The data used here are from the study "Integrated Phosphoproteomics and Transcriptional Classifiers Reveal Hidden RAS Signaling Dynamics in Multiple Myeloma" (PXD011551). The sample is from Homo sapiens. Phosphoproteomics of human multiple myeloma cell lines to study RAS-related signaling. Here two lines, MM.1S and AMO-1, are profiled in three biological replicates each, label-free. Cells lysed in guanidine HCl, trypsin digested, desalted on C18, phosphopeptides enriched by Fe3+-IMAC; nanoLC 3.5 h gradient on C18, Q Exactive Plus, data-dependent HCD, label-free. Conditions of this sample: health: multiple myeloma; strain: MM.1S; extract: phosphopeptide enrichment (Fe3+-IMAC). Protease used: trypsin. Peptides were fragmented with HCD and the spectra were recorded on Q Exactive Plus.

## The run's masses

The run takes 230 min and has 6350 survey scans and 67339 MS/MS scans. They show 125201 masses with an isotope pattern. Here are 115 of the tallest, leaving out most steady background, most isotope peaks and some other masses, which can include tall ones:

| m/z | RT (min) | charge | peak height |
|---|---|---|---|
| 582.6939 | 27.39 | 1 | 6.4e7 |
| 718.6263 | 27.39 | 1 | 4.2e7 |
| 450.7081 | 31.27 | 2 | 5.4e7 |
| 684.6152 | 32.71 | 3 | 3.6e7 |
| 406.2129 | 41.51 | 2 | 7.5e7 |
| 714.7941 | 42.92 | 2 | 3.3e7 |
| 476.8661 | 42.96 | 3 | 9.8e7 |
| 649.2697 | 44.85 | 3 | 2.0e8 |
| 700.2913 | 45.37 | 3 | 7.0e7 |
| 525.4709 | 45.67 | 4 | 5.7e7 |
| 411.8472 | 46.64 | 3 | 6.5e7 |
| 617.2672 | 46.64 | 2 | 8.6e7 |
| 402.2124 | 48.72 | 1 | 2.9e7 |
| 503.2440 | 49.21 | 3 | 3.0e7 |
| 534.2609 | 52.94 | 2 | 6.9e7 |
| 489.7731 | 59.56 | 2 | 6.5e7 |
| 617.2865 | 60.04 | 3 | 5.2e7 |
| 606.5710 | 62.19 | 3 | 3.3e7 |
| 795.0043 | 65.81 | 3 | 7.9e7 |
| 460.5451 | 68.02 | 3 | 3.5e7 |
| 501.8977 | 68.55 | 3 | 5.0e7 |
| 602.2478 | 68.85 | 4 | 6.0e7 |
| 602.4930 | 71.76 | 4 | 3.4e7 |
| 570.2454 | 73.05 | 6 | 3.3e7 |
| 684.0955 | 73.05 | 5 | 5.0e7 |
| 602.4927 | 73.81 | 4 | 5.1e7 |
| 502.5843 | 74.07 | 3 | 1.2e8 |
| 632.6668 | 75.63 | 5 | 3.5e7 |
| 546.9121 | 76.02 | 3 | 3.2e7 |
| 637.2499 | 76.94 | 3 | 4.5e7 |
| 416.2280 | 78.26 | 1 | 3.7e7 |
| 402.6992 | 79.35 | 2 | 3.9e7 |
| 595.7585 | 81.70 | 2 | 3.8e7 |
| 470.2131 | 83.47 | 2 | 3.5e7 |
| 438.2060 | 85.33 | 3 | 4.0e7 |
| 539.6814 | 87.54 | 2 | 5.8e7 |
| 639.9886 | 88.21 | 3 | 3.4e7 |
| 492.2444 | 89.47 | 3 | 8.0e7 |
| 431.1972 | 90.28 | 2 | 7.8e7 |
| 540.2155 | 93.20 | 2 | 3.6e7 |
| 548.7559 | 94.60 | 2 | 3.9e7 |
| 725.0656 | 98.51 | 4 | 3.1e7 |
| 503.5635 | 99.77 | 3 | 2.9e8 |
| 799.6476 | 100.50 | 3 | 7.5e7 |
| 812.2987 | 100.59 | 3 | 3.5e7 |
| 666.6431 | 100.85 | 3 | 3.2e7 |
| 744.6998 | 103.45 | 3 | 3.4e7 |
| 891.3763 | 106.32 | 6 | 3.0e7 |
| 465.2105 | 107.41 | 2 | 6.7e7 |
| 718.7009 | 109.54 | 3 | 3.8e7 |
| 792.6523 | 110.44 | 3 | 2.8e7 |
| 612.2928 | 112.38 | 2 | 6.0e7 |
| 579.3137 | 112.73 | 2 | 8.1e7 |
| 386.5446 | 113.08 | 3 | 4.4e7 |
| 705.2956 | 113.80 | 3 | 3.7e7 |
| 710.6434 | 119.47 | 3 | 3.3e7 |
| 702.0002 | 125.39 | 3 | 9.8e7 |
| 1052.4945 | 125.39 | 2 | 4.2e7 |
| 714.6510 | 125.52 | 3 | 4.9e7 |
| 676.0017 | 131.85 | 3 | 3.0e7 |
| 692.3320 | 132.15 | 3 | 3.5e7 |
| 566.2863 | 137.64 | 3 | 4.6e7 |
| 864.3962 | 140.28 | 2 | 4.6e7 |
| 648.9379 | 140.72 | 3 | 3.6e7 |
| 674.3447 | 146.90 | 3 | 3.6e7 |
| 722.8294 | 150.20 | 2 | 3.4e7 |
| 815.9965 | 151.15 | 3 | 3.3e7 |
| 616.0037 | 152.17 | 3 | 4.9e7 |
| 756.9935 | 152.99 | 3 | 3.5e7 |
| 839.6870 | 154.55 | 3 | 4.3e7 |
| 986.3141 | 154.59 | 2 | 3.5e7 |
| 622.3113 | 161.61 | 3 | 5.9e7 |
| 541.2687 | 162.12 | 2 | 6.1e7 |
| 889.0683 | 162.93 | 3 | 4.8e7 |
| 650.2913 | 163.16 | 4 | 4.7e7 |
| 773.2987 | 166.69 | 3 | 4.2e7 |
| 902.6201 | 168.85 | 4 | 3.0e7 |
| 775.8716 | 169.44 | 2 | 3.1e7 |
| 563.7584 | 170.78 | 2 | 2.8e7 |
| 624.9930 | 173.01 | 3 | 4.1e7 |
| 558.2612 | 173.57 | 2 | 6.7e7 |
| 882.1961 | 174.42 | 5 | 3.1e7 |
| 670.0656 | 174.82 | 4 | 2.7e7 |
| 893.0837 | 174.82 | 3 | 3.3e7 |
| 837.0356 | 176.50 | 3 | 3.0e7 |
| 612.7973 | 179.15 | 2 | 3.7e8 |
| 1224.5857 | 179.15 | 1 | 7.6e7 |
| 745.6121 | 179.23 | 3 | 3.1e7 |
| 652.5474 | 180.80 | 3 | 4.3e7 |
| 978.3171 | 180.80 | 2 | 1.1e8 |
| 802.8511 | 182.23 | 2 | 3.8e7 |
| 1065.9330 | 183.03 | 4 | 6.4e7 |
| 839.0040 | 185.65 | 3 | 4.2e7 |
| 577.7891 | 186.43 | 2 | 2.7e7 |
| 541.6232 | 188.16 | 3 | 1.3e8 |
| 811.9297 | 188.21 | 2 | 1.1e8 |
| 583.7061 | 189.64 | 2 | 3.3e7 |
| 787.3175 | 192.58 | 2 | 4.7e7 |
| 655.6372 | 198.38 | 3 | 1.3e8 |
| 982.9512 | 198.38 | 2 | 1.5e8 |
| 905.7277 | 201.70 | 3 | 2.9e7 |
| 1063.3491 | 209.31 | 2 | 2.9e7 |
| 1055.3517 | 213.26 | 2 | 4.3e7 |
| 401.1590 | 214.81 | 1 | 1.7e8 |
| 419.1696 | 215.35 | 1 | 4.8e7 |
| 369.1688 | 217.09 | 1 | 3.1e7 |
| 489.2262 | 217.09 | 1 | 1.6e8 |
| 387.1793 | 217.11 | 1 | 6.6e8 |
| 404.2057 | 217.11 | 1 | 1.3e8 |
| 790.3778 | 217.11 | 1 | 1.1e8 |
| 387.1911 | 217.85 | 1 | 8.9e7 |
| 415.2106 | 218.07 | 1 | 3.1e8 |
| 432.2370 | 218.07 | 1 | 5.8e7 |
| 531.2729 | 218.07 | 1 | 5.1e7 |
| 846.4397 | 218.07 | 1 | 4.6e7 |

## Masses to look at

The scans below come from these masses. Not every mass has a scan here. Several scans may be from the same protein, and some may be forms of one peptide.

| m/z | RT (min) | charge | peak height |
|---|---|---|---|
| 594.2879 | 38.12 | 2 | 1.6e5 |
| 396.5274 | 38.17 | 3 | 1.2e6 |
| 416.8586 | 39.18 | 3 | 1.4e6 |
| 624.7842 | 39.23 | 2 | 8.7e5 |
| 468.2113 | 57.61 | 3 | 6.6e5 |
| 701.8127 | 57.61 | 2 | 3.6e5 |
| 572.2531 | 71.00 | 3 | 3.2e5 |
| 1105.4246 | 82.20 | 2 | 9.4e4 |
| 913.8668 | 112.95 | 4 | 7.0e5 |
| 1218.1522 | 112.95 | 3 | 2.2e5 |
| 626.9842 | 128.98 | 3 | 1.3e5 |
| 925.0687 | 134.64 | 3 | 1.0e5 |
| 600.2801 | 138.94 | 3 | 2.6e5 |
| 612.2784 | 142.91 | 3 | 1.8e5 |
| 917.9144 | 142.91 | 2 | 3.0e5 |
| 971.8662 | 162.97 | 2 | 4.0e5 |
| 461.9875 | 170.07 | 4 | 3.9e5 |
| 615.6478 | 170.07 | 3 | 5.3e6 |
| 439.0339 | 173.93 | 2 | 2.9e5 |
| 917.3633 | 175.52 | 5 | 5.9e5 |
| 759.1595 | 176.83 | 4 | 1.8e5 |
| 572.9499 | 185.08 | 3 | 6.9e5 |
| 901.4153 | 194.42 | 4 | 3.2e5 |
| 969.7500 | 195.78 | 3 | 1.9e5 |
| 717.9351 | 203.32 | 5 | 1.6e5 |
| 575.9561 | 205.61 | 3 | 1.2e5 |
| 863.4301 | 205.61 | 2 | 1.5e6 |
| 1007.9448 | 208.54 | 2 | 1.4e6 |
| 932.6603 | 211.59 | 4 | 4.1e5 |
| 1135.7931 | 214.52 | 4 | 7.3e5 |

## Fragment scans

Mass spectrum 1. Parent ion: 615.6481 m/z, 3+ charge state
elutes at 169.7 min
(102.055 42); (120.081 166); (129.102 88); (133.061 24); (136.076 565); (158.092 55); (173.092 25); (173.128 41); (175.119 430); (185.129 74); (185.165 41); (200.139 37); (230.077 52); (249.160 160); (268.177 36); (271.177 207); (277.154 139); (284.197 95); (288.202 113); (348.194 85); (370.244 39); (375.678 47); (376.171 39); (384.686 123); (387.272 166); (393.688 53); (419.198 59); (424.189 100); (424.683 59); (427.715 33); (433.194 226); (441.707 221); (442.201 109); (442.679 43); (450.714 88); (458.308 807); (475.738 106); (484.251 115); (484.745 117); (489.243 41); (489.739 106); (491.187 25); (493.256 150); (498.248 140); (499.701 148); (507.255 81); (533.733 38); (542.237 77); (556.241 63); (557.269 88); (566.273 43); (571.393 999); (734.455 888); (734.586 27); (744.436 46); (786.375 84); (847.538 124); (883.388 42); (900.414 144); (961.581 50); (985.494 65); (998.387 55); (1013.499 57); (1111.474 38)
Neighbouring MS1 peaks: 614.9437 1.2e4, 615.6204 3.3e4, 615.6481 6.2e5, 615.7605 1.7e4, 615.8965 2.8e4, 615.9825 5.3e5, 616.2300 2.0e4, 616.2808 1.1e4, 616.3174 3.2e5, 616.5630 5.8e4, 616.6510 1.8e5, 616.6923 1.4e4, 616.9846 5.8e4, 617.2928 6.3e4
Candidate peptides: {"KRTS[Phospho]SEDNLYLAVLR": "40%", "KRTSS[Phospho]EDNLYLAVLR": "40%", "KRT[Phospho]SSEDNLYLAVLR": "20%"}
The doubt is over which residue is modified.
Protein: Isoform 4 of Plectin (PLEC, Q15149-4)
Peaks accounted for (top candidate):
571.393	y5
734.455	y6
458.308	y4
136.076	Imm-Y
175.119	y1
271.177	y2-17
387.272	y3
249.160	int LY-28
499.701	b8^2
900.414	b8-98
277.154	int LY
847.538	y7
288.202	y2
284.197	int LAV
450.714	b8-98^2
348.194	int YLA
786.375	b7-98
507.255	b9-98^2
185.129	int LA
556.241	b9^2
1013.499	b9-98
998.387	b8
158.092	y1-17
393.688	b7-98^2
230.077	int DN
961.581	y8
442.679	b7^2
102.055	Imm-E
370.244	y3-17
1111.474	b9
268.177	b2-17
491.187	b8-17^2

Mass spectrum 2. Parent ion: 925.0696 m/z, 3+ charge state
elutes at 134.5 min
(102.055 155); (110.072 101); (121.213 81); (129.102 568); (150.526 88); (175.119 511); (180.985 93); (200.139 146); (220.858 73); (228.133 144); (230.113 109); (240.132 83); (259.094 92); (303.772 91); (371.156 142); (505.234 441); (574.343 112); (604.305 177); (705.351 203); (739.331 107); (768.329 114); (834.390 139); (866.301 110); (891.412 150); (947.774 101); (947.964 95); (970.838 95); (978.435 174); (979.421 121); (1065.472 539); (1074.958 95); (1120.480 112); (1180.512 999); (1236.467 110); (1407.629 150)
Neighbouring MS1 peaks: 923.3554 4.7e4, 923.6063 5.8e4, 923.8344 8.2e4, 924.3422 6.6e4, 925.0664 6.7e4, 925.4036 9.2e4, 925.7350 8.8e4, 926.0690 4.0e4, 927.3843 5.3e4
Candidate peptides: {"QTS[Phospho]NRSEPSGEINIDSSGETVGSGER": "45%", "QTSNRS[Phospho]EPSGEINIDSSGETVGSGER": "30%", "QTSNRSEPS[Phospho]GEINIDSSGETVGSGER": "10%"}
The doubt is over which residue is modified.
Protein: Condensin-2 complex subunit D3 (NCAPD3, P42695)
Peaks accounted for (top candidate):
1180.512	y12
1065.472	y11
175.119	y1
505.234	y5
705.351	y7
604.305	y6
978.435	y10
102.055	Imm-E
1407.629	y14
891.412	y9
200.139	int IN-28
228.133	int IN
371.156	int EPSG
834.390	y8
866.301	b7-17
230.113	b2

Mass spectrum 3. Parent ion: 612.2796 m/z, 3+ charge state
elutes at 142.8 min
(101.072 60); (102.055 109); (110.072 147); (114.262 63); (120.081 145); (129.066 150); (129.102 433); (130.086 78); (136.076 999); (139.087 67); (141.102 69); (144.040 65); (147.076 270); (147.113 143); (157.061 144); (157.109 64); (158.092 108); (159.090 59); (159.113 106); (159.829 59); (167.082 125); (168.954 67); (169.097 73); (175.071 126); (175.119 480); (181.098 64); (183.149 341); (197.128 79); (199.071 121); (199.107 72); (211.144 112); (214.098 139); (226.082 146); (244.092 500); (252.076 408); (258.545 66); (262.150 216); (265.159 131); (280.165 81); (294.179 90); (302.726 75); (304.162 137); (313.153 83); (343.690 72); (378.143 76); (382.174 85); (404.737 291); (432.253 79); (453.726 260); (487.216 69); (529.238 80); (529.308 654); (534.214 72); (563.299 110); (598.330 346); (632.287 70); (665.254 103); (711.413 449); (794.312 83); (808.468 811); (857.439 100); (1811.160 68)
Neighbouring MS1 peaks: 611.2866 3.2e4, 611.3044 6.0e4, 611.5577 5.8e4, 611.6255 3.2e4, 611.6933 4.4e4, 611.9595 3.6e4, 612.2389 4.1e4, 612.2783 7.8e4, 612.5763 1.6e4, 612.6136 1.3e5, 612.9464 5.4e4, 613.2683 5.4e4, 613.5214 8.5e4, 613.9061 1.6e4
Candidate peptides: {"SSSVGSSSSYPIS[Phospho]PAVSR": "90%"}
Protein: Isoform 4 of Plectin (PLEC, Q15149-4) (or a close relative)
Peaks accounted for:
136.076	Imm-Y
808.468	y8-98
529.308	y5
244.092	b3-18
175.119	y1
711.413	y7-98
598.330	y6-98
183.149	int PI-28
404.737	y8-98^2
147.076	a2
453.726	y8^2
262.150	y2
157.061	b2-18
265.159	y5^2
175.071	b2
211.144	int PI
158.092	y1-17
432.253	y4
378.143	int PIS[Phospho]
169.097	int PA
487.216	b6-18
141.102	int PA-28
157.109	y1-18

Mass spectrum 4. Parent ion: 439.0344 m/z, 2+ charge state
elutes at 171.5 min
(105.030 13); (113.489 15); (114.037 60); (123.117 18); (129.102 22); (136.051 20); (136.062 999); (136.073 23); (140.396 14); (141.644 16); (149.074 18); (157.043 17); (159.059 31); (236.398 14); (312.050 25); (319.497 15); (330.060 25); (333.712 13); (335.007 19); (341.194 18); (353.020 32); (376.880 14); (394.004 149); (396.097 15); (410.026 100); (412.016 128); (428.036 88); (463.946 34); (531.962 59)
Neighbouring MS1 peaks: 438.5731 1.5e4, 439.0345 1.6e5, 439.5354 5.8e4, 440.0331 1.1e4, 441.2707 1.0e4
Candidate peptides: no confident match

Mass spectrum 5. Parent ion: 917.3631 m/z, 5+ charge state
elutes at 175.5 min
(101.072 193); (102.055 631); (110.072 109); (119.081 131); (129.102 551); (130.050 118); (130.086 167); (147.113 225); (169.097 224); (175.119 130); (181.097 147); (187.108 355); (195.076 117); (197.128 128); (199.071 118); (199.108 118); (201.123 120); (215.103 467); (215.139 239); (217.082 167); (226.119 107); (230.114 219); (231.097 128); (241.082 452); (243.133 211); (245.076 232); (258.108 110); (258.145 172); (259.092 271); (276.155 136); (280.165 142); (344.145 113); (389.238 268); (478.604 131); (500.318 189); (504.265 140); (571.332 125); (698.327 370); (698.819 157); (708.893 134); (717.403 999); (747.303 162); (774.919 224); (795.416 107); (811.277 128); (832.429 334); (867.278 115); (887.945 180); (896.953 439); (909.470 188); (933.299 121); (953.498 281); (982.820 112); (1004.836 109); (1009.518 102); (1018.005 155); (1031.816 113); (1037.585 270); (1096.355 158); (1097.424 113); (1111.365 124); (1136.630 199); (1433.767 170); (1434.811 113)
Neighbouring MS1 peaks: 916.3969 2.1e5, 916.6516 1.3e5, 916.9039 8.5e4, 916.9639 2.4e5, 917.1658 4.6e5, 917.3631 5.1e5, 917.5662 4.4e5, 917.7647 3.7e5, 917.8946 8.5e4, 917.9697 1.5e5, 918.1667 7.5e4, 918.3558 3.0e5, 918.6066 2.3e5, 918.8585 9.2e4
Candidate peptides: {"VDEEDS[Phospho]DEESHHDEMS[Phospho]EQEEELEDDPTVVKNYKDLEK selected as M+2": "40%", "VDEEDSDEES[Phospho]HHDEMS[Phospho]EQEEELEDDPTVVKNYKDLEK selected as M+2": "35%", "VDEEDS[Phospho]DEES[Phospho]HHDEMSEQEEELEDDPTVVKNYKDLEK selected as M+2": "5%"}
The doubt is over which residue is modified.
Protein: Mitochondrial transcription rescue factor 1 (MTRES1, Q9P0P8)
Peaks accounted for (top candidate):
717.403	y12^2
102.055	Imm-E
129.102	y1-18
215.103	b2
241.082	int EE-18
896.953	y15^2
187.108	a2
832.429	y14^2
953.498	y16^2
259.092	int EE
389.238	y3
215.139	int EL-28
245.076	int DE
147.113	y1
774.919	y13^2
230.114	int EQ-28
243.133	int EL
1136.630	y9
101.072	Imm-Q
909.470	y7
887.945	y15-18^2
258.145	y2-18
130.086	y1-17
217.082	int ES
1018.005	y17^2
181.097	int PT-18
504.265	y4
276.155	y2
708.893	y12-17^2
478.604	y12^3
231.097	int EE-28
201.123	int TV
199.108	int PT
199.071	int ES-18
867.278	b14^2
344.145	b3
1031.816	b17-98^2
258.108	int EQ
110.072	Imm-H
795.416	y6

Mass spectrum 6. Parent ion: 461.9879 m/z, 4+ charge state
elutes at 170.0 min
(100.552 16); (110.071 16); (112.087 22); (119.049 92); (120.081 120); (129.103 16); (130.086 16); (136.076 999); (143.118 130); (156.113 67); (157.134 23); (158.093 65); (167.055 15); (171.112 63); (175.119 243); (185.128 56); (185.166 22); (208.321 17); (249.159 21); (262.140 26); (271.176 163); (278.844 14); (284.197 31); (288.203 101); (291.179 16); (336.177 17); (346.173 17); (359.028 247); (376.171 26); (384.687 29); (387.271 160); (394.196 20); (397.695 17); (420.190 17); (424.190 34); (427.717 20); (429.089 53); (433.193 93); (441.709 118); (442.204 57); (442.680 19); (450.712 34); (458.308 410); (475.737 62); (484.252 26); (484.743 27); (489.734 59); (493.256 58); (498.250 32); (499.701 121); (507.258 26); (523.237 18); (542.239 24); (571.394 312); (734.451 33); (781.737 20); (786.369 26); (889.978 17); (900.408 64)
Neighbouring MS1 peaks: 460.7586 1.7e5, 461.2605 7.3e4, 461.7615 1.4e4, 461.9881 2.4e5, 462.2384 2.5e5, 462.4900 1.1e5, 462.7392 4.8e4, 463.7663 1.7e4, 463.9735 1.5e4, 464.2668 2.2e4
Candidate peptides: {"KRTSS[Phospho]EDNLYLAVLR": "45%", "KRTS[Phospho]SEDNLYLAVLR": "35%", "KRT[Phospho]SSEDNLYLAVLR": "20%"}
The doubt is over which residue is modified.
Protein: Isoform 4 of Plectin (PLEC, Q15149-4)
Peaks accounted for (top candidate):
136.076	Imm-Y
458.308	y4
571.394	y5
175.119	y1
271.176	y2-17
387.271	y3
143.118	int AV-28
499.701	b8^2
288.203	y2
158.093	y1-17
900.408	b8-98
171.112	int AV
185.128	int LA
450.712	b8-98^2
734.451	y6
284.197	int LAV
786.369	b7-98
507.258	b9-98^2
157.134	int LA-28
112.087	Imm-R-17
442.680	b7^2
336.177	b6-98^2

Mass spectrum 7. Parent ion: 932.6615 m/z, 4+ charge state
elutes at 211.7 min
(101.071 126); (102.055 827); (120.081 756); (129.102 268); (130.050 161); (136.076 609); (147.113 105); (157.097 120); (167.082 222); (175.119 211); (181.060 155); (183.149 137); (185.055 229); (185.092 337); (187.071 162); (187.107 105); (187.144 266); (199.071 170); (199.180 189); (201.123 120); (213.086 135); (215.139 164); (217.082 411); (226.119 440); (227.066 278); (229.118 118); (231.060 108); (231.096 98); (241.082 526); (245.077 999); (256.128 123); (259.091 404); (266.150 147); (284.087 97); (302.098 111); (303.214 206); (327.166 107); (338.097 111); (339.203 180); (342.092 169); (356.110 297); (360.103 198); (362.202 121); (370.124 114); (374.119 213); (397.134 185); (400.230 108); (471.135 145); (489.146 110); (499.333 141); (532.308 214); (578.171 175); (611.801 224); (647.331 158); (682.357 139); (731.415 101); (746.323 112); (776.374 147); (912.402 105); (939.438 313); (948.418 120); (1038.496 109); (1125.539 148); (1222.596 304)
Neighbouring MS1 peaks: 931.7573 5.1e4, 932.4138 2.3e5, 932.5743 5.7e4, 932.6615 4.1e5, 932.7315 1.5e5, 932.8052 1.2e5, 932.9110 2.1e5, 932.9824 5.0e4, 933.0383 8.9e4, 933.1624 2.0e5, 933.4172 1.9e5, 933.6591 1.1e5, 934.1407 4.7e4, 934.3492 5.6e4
Candidate peptides: none found

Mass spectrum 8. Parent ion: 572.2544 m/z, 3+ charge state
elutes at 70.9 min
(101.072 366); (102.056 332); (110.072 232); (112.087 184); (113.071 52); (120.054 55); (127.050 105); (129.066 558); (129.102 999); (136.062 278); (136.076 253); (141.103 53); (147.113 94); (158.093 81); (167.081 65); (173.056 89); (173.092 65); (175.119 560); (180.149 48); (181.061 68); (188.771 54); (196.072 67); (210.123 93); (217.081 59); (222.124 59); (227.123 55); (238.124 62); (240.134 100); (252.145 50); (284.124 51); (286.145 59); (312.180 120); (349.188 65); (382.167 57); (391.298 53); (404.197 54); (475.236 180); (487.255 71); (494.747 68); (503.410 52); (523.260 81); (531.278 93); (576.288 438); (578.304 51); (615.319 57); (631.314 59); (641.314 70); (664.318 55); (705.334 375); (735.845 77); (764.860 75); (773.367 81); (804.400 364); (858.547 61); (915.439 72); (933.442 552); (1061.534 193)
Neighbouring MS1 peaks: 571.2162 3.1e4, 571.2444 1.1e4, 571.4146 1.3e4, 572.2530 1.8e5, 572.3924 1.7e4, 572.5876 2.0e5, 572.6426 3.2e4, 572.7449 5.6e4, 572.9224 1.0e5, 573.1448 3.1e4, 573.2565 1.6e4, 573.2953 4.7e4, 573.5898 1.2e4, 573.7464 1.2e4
Candidate peptides: {"AGDGSS[Phospho]VKEVETYHR": "85%", "AGDGS[Phospho]SVKEVETYHR": "10%"}
The doubt is over which residue is modified.
Protein: ATPase family AAA domain-containing protein 2 (ATAD2, Q6PL18)
Peaks accounted for (top candidate):
175.119	y1
129.066	b2
933.442	y7
576.288	y4
705.334	y5
101.072	a2
804.400	y6
102.056	Imm-E
136.076	Imm-Y
110.072	Imm-H
1061.534	y8
112.087	Imm-R-17
475.236	y3
312.180	y2
531.278	y8^2
173.056	int GD
158.093	y1-17
773.367	y14-98^2
915.439	y7-18
238.124	y3^2
615.319	y10-98^2

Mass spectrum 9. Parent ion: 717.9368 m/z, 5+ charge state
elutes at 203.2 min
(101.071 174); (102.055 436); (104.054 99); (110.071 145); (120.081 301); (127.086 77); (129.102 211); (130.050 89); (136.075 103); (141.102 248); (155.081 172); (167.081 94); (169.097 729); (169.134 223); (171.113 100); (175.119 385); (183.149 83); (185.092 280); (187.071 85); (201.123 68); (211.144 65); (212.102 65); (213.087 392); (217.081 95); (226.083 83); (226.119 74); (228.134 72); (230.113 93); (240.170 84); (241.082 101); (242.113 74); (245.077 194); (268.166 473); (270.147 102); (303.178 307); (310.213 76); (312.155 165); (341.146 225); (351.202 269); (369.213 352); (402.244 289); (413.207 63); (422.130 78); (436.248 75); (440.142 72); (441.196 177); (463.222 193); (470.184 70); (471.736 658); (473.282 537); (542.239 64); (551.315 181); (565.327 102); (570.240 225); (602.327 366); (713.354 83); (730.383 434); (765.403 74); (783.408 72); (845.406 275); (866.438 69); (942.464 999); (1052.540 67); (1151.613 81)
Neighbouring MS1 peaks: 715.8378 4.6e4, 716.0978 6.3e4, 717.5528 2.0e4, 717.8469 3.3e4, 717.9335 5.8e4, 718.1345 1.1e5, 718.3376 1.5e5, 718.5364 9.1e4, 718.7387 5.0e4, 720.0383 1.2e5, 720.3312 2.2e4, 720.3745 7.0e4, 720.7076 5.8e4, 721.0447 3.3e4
Candidate peptides: {"GPSPLVTMTPAVPAVT[Phospho]PVDEESSDGEPDQEAVQR": "55%", "GPSPLVTMTPAVPAVTPVDEESS[Phospho]DGEPDQEAVQR": "20%", "GPSPLVTMTPAVPAVTPVDEES[Phospho]SDGEPDQEAVQR": "15%"}
The doubt is over which residue is modified.
Protein: Isoform 4 of Serine/threonine-protein kinase SIK3 (SIK3, Q9Y2K2-8)
Peaks accounted for (top candidate):
942.464	y8
169.097	int PA
471.736	y8^2
473.282	y4
268.166	int PAV
102.055	Imm-E
730.383	y6
213.087	int PD
175.119	y1
602.327	y5
369.213	int TPAV
303.178	y2
402.244	y3
185.092	int PS
845.406	y7
141.102	int PA-28
341.146	int PDQ
570.240	int PVDEE
245.077	int DE
463.222	y8-17^2
551.315	b6
441.196	int PVDE
101.071	Imm-Q
155.081	b2
312.155	int PVD
270.147	int TPA
171.113	int AV
104.054	Imm-M
217.081	int ES
167.081	int PS-18
187.071	int GE
183.149	int PL-28
713.354	y6-17
1151.613	b12
127.086	a2
310.213	int PLV
765.403	b8-18
242.113	b3
228.134	int VQ
783.408	b8
470.184	int EPDQ
866.438	b9-18
201.123	int VT
1052.540	b11
211.144	int PL

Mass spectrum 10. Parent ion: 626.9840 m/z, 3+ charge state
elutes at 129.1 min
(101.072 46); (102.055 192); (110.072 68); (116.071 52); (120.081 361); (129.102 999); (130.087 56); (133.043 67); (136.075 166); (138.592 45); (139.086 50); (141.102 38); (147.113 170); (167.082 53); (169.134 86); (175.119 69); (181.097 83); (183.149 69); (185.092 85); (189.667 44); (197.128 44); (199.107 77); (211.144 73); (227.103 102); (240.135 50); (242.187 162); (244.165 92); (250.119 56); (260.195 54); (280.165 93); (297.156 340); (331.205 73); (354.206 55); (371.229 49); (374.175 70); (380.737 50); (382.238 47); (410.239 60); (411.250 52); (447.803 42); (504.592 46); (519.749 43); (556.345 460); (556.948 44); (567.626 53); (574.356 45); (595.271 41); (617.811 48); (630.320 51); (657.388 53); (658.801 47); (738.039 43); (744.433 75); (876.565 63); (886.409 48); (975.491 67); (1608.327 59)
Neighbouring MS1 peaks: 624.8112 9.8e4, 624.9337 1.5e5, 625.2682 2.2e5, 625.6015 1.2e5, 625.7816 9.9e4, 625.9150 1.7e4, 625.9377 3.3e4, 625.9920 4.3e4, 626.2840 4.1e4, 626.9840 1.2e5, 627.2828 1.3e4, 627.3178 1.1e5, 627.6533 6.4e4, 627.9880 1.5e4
Candidate peptides: {"LKTPST[Phospho]PVAC[Carbamidomethyl]STPAQLK": "45%", "LKT[Phospho]PSTPVAC[Carbamidomethyl]STPAQLK": "30%", "LKTPS[Phospho]TPVAC[Carbamidomethyl]STPAQLK": "25%"}
The doubt is over which residue is modified.
Protein: ATPase family AAA domain-containing protein 2 (ATAD2, Q6PL18)
Peaks accounted for (top candidate):
129.102	y1-18
556.345	y5
297.156	int PAQ
147.113	y1
242.187	b2
133.043	Imm-C(cam)
975.491	b9
410.239	int PAQL
130.087	y1-17
354.206	b7-98^2
260.195	y2
657.388	y6
371.229	y3-17
101.072	Imm-Q

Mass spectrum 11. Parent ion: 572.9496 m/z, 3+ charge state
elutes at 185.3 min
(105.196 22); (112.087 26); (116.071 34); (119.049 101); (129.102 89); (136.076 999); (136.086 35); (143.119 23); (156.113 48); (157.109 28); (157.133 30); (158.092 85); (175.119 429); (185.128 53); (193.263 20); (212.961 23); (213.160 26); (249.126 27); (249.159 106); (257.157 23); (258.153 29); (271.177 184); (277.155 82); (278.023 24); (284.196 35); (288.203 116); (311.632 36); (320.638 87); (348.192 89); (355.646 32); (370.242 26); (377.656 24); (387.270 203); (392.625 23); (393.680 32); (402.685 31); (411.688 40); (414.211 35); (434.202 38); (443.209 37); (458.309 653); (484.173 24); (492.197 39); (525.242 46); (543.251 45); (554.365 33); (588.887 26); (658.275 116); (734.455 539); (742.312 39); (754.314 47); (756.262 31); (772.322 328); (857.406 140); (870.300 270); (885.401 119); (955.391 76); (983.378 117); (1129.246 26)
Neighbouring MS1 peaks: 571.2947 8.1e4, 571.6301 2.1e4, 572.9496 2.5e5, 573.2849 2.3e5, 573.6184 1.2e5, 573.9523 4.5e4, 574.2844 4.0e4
Candidate peptides: {"RTS[Phospho]SEDNLYLAVLR": "50%", "RTSS[Phospho]EDNLYLAVLR": "40%", "RT[Phospho]SSEDNLYLAVLR": "5%"}
The doubt is over which residue is modified.
Protein: Isoform 4 of Plectin (PLEC, Q15149-4)
Peaks accounted for (top candidate):
136.076	Imm-Y
458.309	y4
734.455	y6
175.119	y1
772.322	b7-98
870.300	b7
387.270	y3
271.177	y2-17
885.401	b8-98
983.378	b8
658.275	b6-98
288.203	y2
249.159	int LY-28
348.192	int YLA
158.092	y1-17
277.155	int LY
955.391	a8
185.128	int LA
543.251	b5-98
492.197	b8^2
443.209	b8-98^2
284.196	int LAV
414.211	b4-98
554.365	y5-17
756.262	b6
157.133	int LA-28
258.153	b2
157.109	y1-18
213.160	int VL
370.242	y3-17
112.087	Imm-R-17

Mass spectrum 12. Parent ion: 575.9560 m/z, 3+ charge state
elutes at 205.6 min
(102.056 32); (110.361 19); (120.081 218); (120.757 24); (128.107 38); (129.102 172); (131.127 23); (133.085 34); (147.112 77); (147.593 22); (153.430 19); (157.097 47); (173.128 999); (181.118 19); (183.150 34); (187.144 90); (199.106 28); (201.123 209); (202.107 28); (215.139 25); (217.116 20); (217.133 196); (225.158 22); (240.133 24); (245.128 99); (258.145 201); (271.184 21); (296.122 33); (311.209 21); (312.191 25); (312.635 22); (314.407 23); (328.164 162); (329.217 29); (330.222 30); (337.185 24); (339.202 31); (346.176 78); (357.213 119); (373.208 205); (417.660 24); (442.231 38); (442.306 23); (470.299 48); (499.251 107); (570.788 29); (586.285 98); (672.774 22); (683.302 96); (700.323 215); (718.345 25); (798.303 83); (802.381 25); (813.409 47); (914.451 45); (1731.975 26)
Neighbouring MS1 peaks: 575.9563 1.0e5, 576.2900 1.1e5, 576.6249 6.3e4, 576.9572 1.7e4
Candidate peptides: {"SLGVLPFTLNSGS[Phospho]PEK": "98%"}
Protein: Condensin-2 complex subunit D3 (NCAPD3, P42695)
Peaks accounted for:
173.128	a2
120.081	Imm-F
700.323	y7-98
201.123	b2
373.208	y3
258.145	b3
217.133	int PF-28
129.102	y1-18
328.164	int PFT-18
357.213	b4
499.251	y5-98
245.128	int PF
586.285	y6-98
187.144	int TL-28
798.303	y7
346.176	int PFT
147.112	y1
470.299	b5
157.097	int GV
813.409	y8-98
914.451	y9-98
442.231	y4-98
102.056	Imm-E
339.202	b4-18
329.217	a4
215.139	int TL
240.133	b3-18
442.306	a5

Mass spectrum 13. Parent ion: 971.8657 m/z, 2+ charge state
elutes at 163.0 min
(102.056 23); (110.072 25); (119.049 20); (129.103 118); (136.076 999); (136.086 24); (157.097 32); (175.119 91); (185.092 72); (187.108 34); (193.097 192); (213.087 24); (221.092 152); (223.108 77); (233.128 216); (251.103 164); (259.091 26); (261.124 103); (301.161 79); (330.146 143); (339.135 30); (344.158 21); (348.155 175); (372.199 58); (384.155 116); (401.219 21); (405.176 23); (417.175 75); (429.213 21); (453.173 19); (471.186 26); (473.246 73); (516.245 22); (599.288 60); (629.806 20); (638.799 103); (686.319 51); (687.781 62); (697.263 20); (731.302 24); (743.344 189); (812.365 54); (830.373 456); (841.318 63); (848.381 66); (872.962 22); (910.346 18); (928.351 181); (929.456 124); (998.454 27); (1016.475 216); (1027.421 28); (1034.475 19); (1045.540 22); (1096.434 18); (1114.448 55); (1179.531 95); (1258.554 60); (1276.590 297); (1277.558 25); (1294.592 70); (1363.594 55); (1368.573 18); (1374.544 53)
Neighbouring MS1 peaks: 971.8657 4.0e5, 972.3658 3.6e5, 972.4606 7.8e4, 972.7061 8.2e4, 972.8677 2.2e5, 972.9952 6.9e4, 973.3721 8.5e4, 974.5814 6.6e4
Candidate peptides: {"GYYSPYSVSGSGS[Phospho]TAGS[Phospho]R": "60%", "GYYSPYSVSGS[Phospho]GSTAGS[Phospho]R": "25%", "GYYSPYSVS[Phospho]GSGSTAGS[Phospho]R": "10%"}
The doubt is over which residue is modified.
Protein: Isoform 4 of Plectin (PLEC, Q15149-4) (or a close relative)
Peaks accounted for (top candidate):
136.076	Imm-Y
193.097	a2
928.351	y10-98
348.155	int YSP
221.092	b2
330.146	int YSP-18
384.155	b3
175.119	y1
301.161	y3-98
473.246	y5-98
841.318	y9-98
687.781	y14-98^2
372.199	y4-98
1114.448	y12-98
1027.421	y11-98
471.186	b4
731.302	b6
697.263	y7-98
453.173	b4-18

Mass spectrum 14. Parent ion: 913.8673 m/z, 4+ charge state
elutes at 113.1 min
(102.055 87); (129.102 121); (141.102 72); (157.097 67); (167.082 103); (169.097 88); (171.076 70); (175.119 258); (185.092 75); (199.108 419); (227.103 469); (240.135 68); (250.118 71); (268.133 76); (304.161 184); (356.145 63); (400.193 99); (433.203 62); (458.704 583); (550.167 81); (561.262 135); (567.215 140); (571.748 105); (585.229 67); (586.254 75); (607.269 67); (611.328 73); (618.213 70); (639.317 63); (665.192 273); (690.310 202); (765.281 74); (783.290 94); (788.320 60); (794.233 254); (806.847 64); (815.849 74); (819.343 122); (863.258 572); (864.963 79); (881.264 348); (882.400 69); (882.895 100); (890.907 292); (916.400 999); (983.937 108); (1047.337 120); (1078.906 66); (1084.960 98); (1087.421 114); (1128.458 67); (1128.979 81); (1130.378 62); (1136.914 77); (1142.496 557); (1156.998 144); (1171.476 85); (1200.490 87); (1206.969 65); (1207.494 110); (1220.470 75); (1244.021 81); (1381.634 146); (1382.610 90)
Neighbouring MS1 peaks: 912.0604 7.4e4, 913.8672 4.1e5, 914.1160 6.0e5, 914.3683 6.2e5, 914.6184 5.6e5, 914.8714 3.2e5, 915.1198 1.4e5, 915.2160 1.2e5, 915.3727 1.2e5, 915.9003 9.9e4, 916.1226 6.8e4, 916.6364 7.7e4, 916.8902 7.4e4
Candidate peptides: {"[Gln->pyro-Glu]-QRS[Phospho]DDESPSTSSGSSDADQRDPAAPEPEEQEER": "99%"}
Protein: Ubiquitin-conjugating enzyme E2 E3 (UBE2E3, Q969T4)
Peaks accounted for:
916.400	y7
458.704	y7^2
863.258	b7-18
1142.496	y9
227.103	int PE
199.108	int PE-28
881.264	b7
890.907	y15^2
665.192	b5
175.119	y1
794.233	b6
690.310	y5
304.161	y2
1381.634	y12
1156.998	y21^2
567.215	b5-98
561.262	y4
819.343	y6
1047.337	b9-18
1087.421	b21-98^2
983.937	y17^2
571.748	y9^2
167.082	int SP-18
882.895	y15-17^2 iso1
400.193	int DQR
1084.960	y19^2
783.290	b7-98
169.097	int PA
102.055	Imm-E
1171.476	b23-98^2
1244.021	y23^2
550.167	b4
1220.470	b23^2
185.092	int SP
141.102	int PA-28
618.213	b11-18^2
882.400	y15-17^2
240.135	int PAA
607.269	y10^2
157.097	int SP-28
1078.906	b20^2
356.145	int EPE
433.203	y3

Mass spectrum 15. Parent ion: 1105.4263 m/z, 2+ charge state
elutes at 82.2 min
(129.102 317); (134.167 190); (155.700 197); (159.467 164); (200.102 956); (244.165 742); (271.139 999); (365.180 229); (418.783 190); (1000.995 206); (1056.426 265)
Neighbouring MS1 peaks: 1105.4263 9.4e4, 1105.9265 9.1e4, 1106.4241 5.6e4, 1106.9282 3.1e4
Candidate peptides: {"AQAVSEEEEEEEGKS[Phospho]SS[Phospho]PK": "20%", "AQAVS[Phospho]EEEEEEEGKSSS[Phospho]PK": "15%", "AQAVSEEEEEEEGKSS[Phospho]S[Phospho]PK": "15%"}
The doubt is over which residue is modified.
Protein: ATP-dependent RNA helicase DDX24 (DDX24, Q9GZR7), if the peptide is right
Peaks accounted for (top candidate):
271.139	b3
200.102	b2
244.165	y2
129.102	y1-18
1056.426	precursor-98^2

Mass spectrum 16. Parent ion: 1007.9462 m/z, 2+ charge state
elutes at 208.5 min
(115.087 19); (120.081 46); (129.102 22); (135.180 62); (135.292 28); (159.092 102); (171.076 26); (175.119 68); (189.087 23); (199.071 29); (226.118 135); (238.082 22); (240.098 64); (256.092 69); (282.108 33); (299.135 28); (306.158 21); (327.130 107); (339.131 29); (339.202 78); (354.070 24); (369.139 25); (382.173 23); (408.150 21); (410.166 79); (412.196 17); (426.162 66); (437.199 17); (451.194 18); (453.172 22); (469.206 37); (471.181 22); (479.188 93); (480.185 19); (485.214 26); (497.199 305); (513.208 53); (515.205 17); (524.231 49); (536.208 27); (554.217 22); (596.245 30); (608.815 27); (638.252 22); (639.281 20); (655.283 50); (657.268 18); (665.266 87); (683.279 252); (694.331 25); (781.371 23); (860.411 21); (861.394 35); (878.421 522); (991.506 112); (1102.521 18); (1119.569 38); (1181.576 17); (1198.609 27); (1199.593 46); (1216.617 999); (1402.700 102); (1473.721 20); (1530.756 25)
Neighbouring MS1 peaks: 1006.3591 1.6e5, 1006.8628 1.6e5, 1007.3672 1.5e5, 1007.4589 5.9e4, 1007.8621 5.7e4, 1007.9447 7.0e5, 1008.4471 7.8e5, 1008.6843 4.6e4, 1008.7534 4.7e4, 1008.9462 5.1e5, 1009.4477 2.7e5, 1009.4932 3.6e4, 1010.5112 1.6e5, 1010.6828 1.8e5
Candidate peptides: {"STS[Phospho]EGAWPQLPSGLSMMR": "80%", "S[Phospho]TSEGAWPQLPSGLSMMR": "15%", "ST[Phospho]SEGAWPQLPSGLSMMR": "5%"}
The doubt is over which residue is modified.
Protein: Gasdermin-D (GSDMD, P57764)
Peaks accounted for (top candidate):
1216.617	y11
878.421	y8
226.118	int PQ
991.506	y9
1402.700	y12
159.092	Imm-W
339.202	int PQL
175.119	y1
524.231	y4
1199.593	y11-17
1119.569	y10
861.394	y8-17
608.815	y11^2
1198.609	y11-18
171.076	b2-18
1530.756	y14
694.331	y6
354.070	int S[Phospho]EG
189.087	b2
781.371	y7
860.411	y8-18
306.158	y2
1473.721	y13
437.199	y3
515.205	b6-98
412.196	int WPQ

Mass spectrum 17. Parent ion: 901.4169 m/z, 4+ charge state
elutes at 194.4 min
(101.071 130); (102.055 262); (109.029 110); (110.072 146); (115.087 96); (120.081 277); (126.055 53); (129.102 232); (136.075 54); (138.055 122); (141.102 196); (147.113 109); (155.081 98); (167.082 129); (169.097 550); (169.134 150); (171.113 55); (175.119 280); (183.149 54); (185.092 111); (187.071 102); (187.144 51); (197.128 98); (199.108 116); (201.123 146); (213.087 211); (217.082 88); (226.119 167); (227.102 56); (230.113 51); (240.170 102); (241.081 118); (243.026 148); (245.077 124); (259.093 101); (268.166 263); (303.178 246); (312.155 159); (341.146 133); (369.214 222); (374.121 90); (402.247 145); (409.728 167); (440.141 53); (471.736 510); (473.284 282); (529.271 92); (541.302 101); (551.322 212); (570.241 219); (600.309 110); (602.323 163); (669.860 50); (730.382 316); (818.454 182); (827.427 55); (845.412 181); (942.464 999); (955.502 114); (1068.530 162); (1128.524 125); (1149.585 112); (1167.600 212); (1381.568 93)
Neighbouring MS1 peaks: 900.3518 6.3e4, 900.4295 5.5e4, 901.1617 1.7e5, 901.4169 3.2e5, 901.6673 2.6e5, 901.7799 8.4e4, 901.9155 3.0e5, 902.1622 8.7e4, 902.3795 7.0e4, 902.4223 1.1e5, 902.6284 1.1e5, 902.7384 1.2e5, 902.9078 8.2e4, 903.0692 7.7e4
Candidate peptides: {"GPSPLVTM[Oxidation]TPAVPAVT[Phospho]PVDEESSDGEPDQEAVQR selected as M+1": "55%", "GPSPLVTM[Oxidation]TPAVPAVTPVDEES[Phospho]SDGEPDQEAVQR selected as M+1": "15%", "GPSPLVTM[Oxidation]TPAVPAVTPVDEESS[Phospho]DGEPDQEAVQR selected as M+1": "10%", "GPSPLVTM[Oxidation]T[Phospho]PAVPAVTPVDEESSDGEPDQEAVQR selected as M+1": "5%"}
The doubt is over which residue is modified.
Protein: Isoform 4 of Serine/threonine-protein kinase SIK3 (SIK3, Q9Y2K2-8)
Peaks accounted for (top candidate):
942.464	y8
471.736	y8^2
730.382	y6
473.284	y4
175.119	y1
268.166	int PAV
102.055	Imm-E
303.178	y2
369.214	int TPAV
570.241	int PVDEE
551.322	b6
1167.600	b12
845.412	y7
602.323	y5
1068.530	b11
312.155	int PVD
402.247	y3
341.146	int PDQ
101.071	Imm-Q
1128.524	y10
1149.585	b12-18
155.081	b2
374.121	int DEE

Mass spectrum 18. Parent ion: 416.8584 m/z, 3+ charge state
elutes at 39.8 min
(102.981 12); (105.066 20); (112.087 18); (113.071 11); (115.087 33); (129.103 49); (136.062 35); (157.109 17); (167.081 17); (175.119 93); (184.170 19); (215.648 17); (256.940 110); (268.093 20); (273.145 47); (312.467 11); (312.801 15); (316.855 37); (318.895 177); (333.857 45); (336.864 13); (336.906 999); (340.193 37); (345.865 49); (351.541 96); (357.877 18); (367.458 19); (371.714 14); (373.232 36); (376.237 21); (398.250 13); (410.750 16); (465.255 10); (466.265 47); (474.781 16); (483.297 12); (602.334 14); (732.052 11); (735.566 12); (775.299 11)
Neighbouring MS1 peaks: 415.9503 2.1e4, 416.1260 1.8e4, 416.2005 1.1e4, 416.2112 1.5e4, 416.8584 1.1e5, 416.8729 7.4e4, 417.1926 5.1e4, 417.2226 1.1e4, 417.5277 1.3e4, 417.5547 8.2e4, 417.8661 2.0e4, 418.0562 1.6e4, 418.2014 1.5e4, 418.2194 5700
Candidate peptides: {"KKC[Carbamidomethyl]DY[Phospho]WIR": "90%"}
Protein: Neutrophil gelatinase-associated lipocalin (LCN2, P80188)
Peaks accounted for:
175.119	y1
129.103	b2^2
112.087	Imm-R-17
157.109	y1-18
775.299	b5

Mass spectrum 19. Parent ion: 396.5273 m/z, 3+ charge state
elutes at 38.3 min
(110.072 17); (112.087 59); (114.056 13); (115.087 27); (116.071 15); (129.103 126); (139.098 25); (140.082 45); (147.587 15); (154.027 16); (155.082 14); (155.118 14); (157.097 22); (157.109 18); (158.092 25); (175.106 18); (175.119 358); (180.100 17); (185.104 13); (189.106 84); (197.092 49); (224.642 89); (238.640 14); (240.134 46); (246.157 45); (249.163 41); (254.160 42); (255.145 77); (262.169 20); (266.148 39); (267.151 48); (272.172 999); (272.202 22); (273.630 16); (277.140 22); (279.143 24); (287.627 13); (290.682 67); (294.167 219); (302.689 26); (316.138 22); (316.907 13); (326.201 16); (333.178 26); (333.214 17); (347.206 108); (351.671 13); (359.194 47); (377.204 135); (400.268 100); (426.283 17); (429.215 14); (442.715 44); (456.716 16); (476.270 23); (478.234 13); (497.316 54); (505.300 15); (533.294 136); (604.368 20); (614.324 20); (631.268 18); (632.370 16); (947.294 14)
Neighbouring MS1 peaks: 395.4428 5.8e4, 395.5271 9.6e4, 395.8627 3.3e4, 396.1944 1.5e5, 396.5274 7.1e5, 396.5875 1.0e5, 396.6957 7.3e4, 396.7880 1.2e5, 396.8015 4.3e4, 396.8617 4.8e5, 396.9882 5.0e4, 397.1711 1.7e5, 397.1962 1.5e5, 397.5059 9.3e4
Candidate peptides: {"RHT[Phospho]VGVADPR": "99%"}
Protein: Isoform 4 of Serine/threonine-protein kinase SIK3 (SIK3, Q9Y2K2-8) (or a close relative)
Peaks accounted for:
272.172	y2
175.119	y1
294.167	b2
533.294	b5-98
377.204	b3-98
129.103	int VG-28
189.106	b3-98^2
255.145	y2-17
112.087	Imm-R-17
267.151	b5-98^2
254.160	y2-18
158.092	y1-17
476.270	b4-98
316.138	b5^2
277.140	b2-17
157.097	int VG
614.324	y6
631.268	b5
157.109	y1-18
110.072	Imm-H
632.370	b6-98
147.587	b2^2
238.640	b4-98^2
287.627	b4^2

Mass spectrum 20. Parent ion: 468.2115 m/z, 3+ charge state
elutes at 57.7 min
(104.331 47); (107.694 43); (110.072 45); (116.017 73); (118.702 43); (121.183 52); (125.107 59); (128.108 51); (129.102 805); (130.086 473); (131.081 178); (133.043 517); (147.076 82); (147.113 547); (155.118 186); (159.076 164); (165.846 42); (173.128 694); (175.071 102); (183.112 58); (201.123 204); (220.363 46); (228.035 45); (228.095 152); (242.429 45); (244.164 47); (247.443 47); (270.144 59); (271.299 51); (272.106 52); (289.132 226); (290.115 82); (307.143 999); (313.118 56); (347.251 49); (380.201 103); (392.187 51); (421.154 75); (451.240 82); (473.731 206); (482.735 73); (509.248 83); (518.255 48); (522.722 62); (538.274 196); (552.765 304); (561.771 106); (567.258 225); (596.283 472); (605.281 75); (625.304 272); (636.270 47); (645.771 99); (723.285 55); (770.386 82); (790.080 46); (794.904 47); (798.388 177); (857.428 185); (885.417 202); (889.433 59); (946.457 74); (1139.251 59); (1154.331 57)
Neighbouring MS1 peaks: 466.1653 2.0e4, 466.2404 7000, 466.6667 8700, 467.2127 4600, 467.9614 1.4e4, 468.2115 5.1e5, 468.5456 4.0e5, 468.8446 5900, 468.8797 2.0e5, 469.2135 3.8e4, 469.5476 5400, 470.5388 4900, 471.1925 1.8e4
Candidate peptides: {"LSSAGPRS[Phospho]PYC[Carbamidomethyl]K": "99%"}
Protein: ATPase family AAA domain-containing protein 2 (ATAD2, Q6PL18)
Peaks accounted for:
307.143	y2
129.102	y1-18
173.128	a2
147.113	y1
133.043	Imm-C(cam)
130.086	y1-17
596.283	y11-98^2
552.765	y10-98^2
289.132	y2-18
567.258	y4
473.731	y8-98^2
201.123	b2
131.081	int SA-28
159.076	int SA
175.071	int SS
509.248	y9-98^2
290.115	y2-17
147.076	int SS-28
421.154	int PYC[Carbamidomethyl]
946.457	y8-98
522.722	y8^2
270.144	b3-18
889.433	y7-98
183.112	b2-18

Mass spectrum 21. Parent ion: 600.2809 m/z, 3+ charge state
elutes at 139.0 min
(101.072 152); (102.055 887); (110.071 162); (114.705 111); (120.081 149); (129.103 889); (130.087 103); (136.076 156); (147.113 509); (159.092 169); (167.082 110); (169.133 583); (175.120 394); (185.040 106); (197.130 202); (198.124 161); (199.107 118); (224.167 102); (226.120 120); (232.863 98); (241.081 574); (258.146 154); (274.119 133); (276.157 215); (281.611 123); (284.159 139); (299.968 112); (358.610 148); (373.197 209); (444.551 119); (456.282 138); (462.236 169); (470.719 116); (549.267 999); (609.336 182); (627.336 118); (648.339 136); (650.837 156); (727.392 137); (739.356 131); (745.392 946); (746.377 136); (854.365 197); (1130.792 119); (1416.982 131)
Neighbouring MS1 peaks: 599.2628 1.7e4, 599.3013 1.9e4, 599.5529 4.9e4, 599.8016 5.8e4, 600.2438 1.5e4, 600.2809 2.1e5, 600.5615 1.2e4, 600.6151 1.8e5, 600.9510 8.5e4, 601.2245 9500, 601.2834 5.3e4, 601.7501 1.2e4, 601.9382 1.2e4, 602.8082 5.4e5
Candidate peptides: {"KSSLT[Phospho]QEEAPVSWEK": "35%", "KSS[Phospho]LTQEEAPVSWEK": "35%", "KS[Phospho]SLTQEEAPVSWEK": "25%"}
The doubt is over which residue is modified.
Protein: Putative Polycomb group protein ASXL2 (ASXL2, Q76L83)
Peaks accounted for (top candidate):
549.267	y4
745.392	y6
129.103	y1-18
102.055	Imm-E
147.113	y1
276.157	y2
373.197	y6^2
854.365	b7
159.092	Imm-W
462.236	y3
198.124	b2-18
258.146	y2-18
101.072	Imm-Q
284.159	int PVS
727.392	y6-18
648.339	y5
199.107	b2-17
627.336	b6-98
130.087	y1-17

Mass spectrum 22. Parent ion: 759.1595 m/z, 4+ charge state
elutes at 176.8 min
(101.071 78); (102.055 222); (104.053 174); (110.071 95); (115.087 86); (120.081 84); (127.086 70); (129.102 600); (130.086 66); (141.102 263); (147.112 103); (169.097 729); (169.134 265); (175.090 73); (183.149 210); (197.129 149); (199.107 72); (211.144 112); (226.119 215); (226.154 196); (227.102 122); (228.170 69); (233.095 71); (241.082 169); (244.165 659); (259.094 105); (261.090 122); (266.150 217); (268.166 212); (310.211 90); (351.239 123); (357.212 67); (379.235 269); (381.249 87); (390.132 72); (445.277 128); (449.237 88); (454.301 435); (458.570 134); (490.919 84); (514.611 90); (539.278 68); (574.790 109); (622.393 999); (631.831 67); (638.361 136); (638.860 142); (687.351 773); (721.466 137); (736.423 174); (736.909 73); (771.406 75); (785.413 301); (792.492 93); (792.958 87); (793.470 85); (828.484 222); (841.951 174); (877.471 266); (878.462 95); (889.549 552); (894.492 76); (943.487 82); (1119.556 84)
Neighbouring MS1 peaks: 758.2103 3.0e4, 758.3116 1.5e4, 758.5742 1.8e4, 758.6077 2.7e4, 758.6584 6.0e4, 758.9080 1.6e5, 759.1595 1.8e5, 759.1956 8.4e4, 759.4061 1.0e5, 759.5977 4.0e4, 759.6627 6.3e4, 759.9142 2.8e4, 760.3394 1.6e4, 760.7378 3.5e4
Candidate peptides: {"ALPHQAPLTARHGLASC[Carbamidomethyl]TFNTLSTINLK selected as M+1": "30%", "PQEQLTLEPYERDHAVVVGVYRPLPK": "15%"}
More than one sequence is compatible with the scan.
Protein: Ras-like protein family member 12 (RASL12, Q9NYN1), if the peptide is right
Peaks accounted for (top candidate):
244.165	y4^2
129.102	y1-18
889.549	y8
785.413	y14^2
828.484	b8
841.951	y15^2
638.860	b12-17^2
638.361	b12-18^2
445.277	y8^2
147.112	y1
110.071	Imm-H
120.081	Imm-F
101.071	Imm-Q
357.212	y3-17
130.086	y1-17

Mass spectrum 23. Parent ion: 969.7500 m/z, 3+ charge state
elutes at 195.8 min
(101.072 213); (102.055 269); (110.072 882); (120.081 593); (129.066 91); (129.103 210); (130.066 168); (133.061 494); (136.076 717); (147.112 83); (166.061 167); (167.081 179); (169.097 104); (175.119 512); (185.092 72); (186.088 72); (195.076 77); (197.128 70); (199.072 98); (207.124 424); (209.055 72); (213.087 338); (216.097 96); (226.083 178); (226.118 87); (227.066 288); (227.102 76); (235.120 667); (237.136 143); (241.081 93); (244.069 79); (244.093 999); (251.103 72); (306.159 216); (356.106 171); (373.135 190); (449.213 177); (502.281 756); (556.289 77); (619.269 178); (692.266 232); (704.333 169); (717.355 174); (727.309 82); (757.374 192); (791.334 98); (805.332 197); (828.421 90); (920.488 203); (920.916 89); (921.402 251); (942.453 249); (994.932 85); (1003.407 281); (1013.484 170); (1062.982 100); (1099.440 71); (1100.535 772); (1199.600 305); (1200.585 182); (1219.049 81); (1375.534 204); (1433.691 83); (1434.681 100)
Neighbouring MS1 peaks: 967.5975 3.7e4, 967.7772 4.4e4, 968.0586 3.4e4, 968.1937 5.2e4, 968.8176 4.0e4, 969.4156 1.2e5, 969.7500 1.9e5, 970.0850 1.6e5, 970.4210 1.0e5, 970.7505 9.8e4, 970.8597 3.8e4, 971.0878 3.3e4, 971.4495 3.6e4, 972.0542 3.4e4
Candidate peptides: unidentified

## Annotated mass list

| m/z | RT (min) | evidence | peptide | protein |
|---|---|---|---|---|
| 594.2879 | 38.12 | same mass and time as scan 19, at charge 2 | RHT[Phospho]VGVADPR | SIK3 (or a close relative) |
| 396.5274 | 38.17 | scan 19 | RHT[Phospho]VGVADPR | SIK3 (or a close relative) |
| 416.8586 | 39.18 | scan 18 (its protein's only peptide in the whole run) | KKC[Carbamidomethyl]DY[Phospho]WIR | LCN2 (rests on one peptide) |
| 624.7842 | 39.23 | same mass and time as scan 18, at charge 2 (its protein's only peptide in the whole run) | KKC[Carbamidomethyl]DY[Phospho]WIR | LCN2 (rests on one peptide) |
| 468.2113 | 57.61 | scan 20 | LSSAGPRS[Phospho]PYC[Carbamidomethyl]K | ATAD2 |
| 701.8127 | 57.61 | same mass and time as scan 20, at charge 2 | LSSAGPRS[Phospho]PYC[Carbamidomethyl]K | ATAD2 |
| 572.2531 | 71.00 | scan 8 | AGDGSS[Phospho]VKEVETYHR (site uncertain) | ATAD2 |
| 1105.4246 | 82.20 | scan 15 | AQAVSEEEEEEEGKS[Phospho]SS[Phospho]PK (only a guess) | DDX24, if the peptide is right |
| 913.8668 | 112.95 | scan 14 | [Gln->pyro-Glu]-QRS[Phospho]DDESPSTSSGSSDADQRDPAAPEPEEQEER | UBE2E3 |
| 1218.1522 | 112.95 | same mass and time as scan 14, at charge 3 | [Gln->pyro-Glu]-QRS[Phospho]DDESPSTSSGSSDADQRDPAAPEPEEQEER | UBE2E3 |
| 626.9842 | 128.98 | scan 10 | LKTPST[Phospho]PVAC[Carbamidomethyl]STPAQLK (site uncertain) | ATAD2 |
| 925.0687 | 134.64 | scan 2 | QTS[Phospho]NRSEPSGEINIDSSGETVGSGER (site uncertain) | NCAPD3 |
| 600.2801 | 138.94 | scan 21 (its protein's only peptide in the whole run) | KSSLT[Phospho]QEEAPVSWEK (site uncertain) | ASXL2 (rests on one peptide) |
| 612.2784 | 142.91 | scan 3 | SSSVGSSSSYPIS[Phospho]PAVSR | PLEC (or a close relative) |
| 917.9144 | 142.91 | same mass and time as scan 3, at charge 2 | SSSVGSSSSYPIS[Phospho]PAVSR | PLEC (or a close relative) |
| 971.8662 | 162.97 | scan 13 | GYYSPYSVSGSGS[Phospho]TAGS[Phospho]R (site uncertain) | PLEC (or a close relative) |
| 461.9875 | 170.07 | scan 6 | KRTSS[Phospho]EDNLYLAVLR (site uncertain) | PLEC |
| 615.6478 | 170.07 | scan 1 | KRTS[Phospho]SEDNLYLAVLR (site uncertain) | PLEC |
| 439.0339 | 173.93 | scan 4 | unlabelled | - |
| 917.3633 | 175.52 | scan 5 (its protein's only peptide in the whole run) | VDEEDS[Phospho]DEESHHDEMS[Phospho]EQEEELEDDPTVVKNYKDLEK selected as M+2 (site uncertain) | MTRES1 (rests on one peptide) |
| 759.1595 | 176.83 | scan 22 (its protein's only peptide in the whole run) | ALPHQAPLTARHGLASC[Carbamidomethyl]TFNTLSTINLK selected as M+1 (only a guess) | RASL12, if the peptide is right (rests on one peptide) |
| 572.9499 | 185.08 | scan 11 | RTS[Phospho]SEDNLYLAVLR (site uncertain) | PLEC |
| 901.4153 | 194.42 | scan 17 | GPSPLVTM[Oxidation]TPAVPAVT[Phospho]PVDEESSDGEPDQEAVQR selected as M+1 (site uncertain) | SIK3 |
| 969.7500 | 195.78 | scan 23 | unlabelled | - |
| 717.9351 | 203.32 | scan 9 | GPSPLVTMTPAVPAVT[Phospho]PVDEESSDGEPDQEAVQR (site uncertain) | SIK3 |
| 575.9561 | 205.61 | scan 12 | SLGVLPFTLNSGS[Phospho]PEK | NCAPD3 |
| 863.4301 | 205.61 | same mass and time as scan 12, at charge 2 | SLGVLPFTLNSGS[Phospho]PEK | NCAPD3 |
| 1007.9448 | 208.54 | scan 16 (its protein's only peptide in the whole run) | STS[Phospho]EGAWPQLPSGLSMMR (site uncertain) | GSDMD (rests on one peptide) |
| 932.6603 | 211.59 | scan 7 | unlabelled | - |
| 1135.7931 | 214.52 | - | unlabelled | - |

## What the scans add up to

- Scans 1, 3, 6, 11 and 13: 4 peptides of Isoform 4 of Plectin (PLEC, Q15149-4). These scans cover residues 17-31, 4247-4264 and 4473-4490 of its 4547 residues. 2 of the peptides could also come from a close relative.
- Scans 2 and 12: 2 peptides of Condensin-2 complex subunit D3 (NCAPD3, P42695). These scans cover residues 515-540 and 1372-1387 of its 1498 residues.
- Scans 8, 10 and 20: 3 peptides of ATPase family AAA domain-containing protein 2 (ATAD2, Q6PL18). These scans cover residues 56-70, 335-346 and 1147-1163 of its 1390 residues.
- Scans 9, 17 and 19: 2 peptides of Isoform 4 of Serine/threonine-protein kinase SIK3 (SIK3, Q9Y2K2-8). These scans cover residues 419-428 and 522-555 of its 1261 residues. 1 of the peptides could also come from a close relative.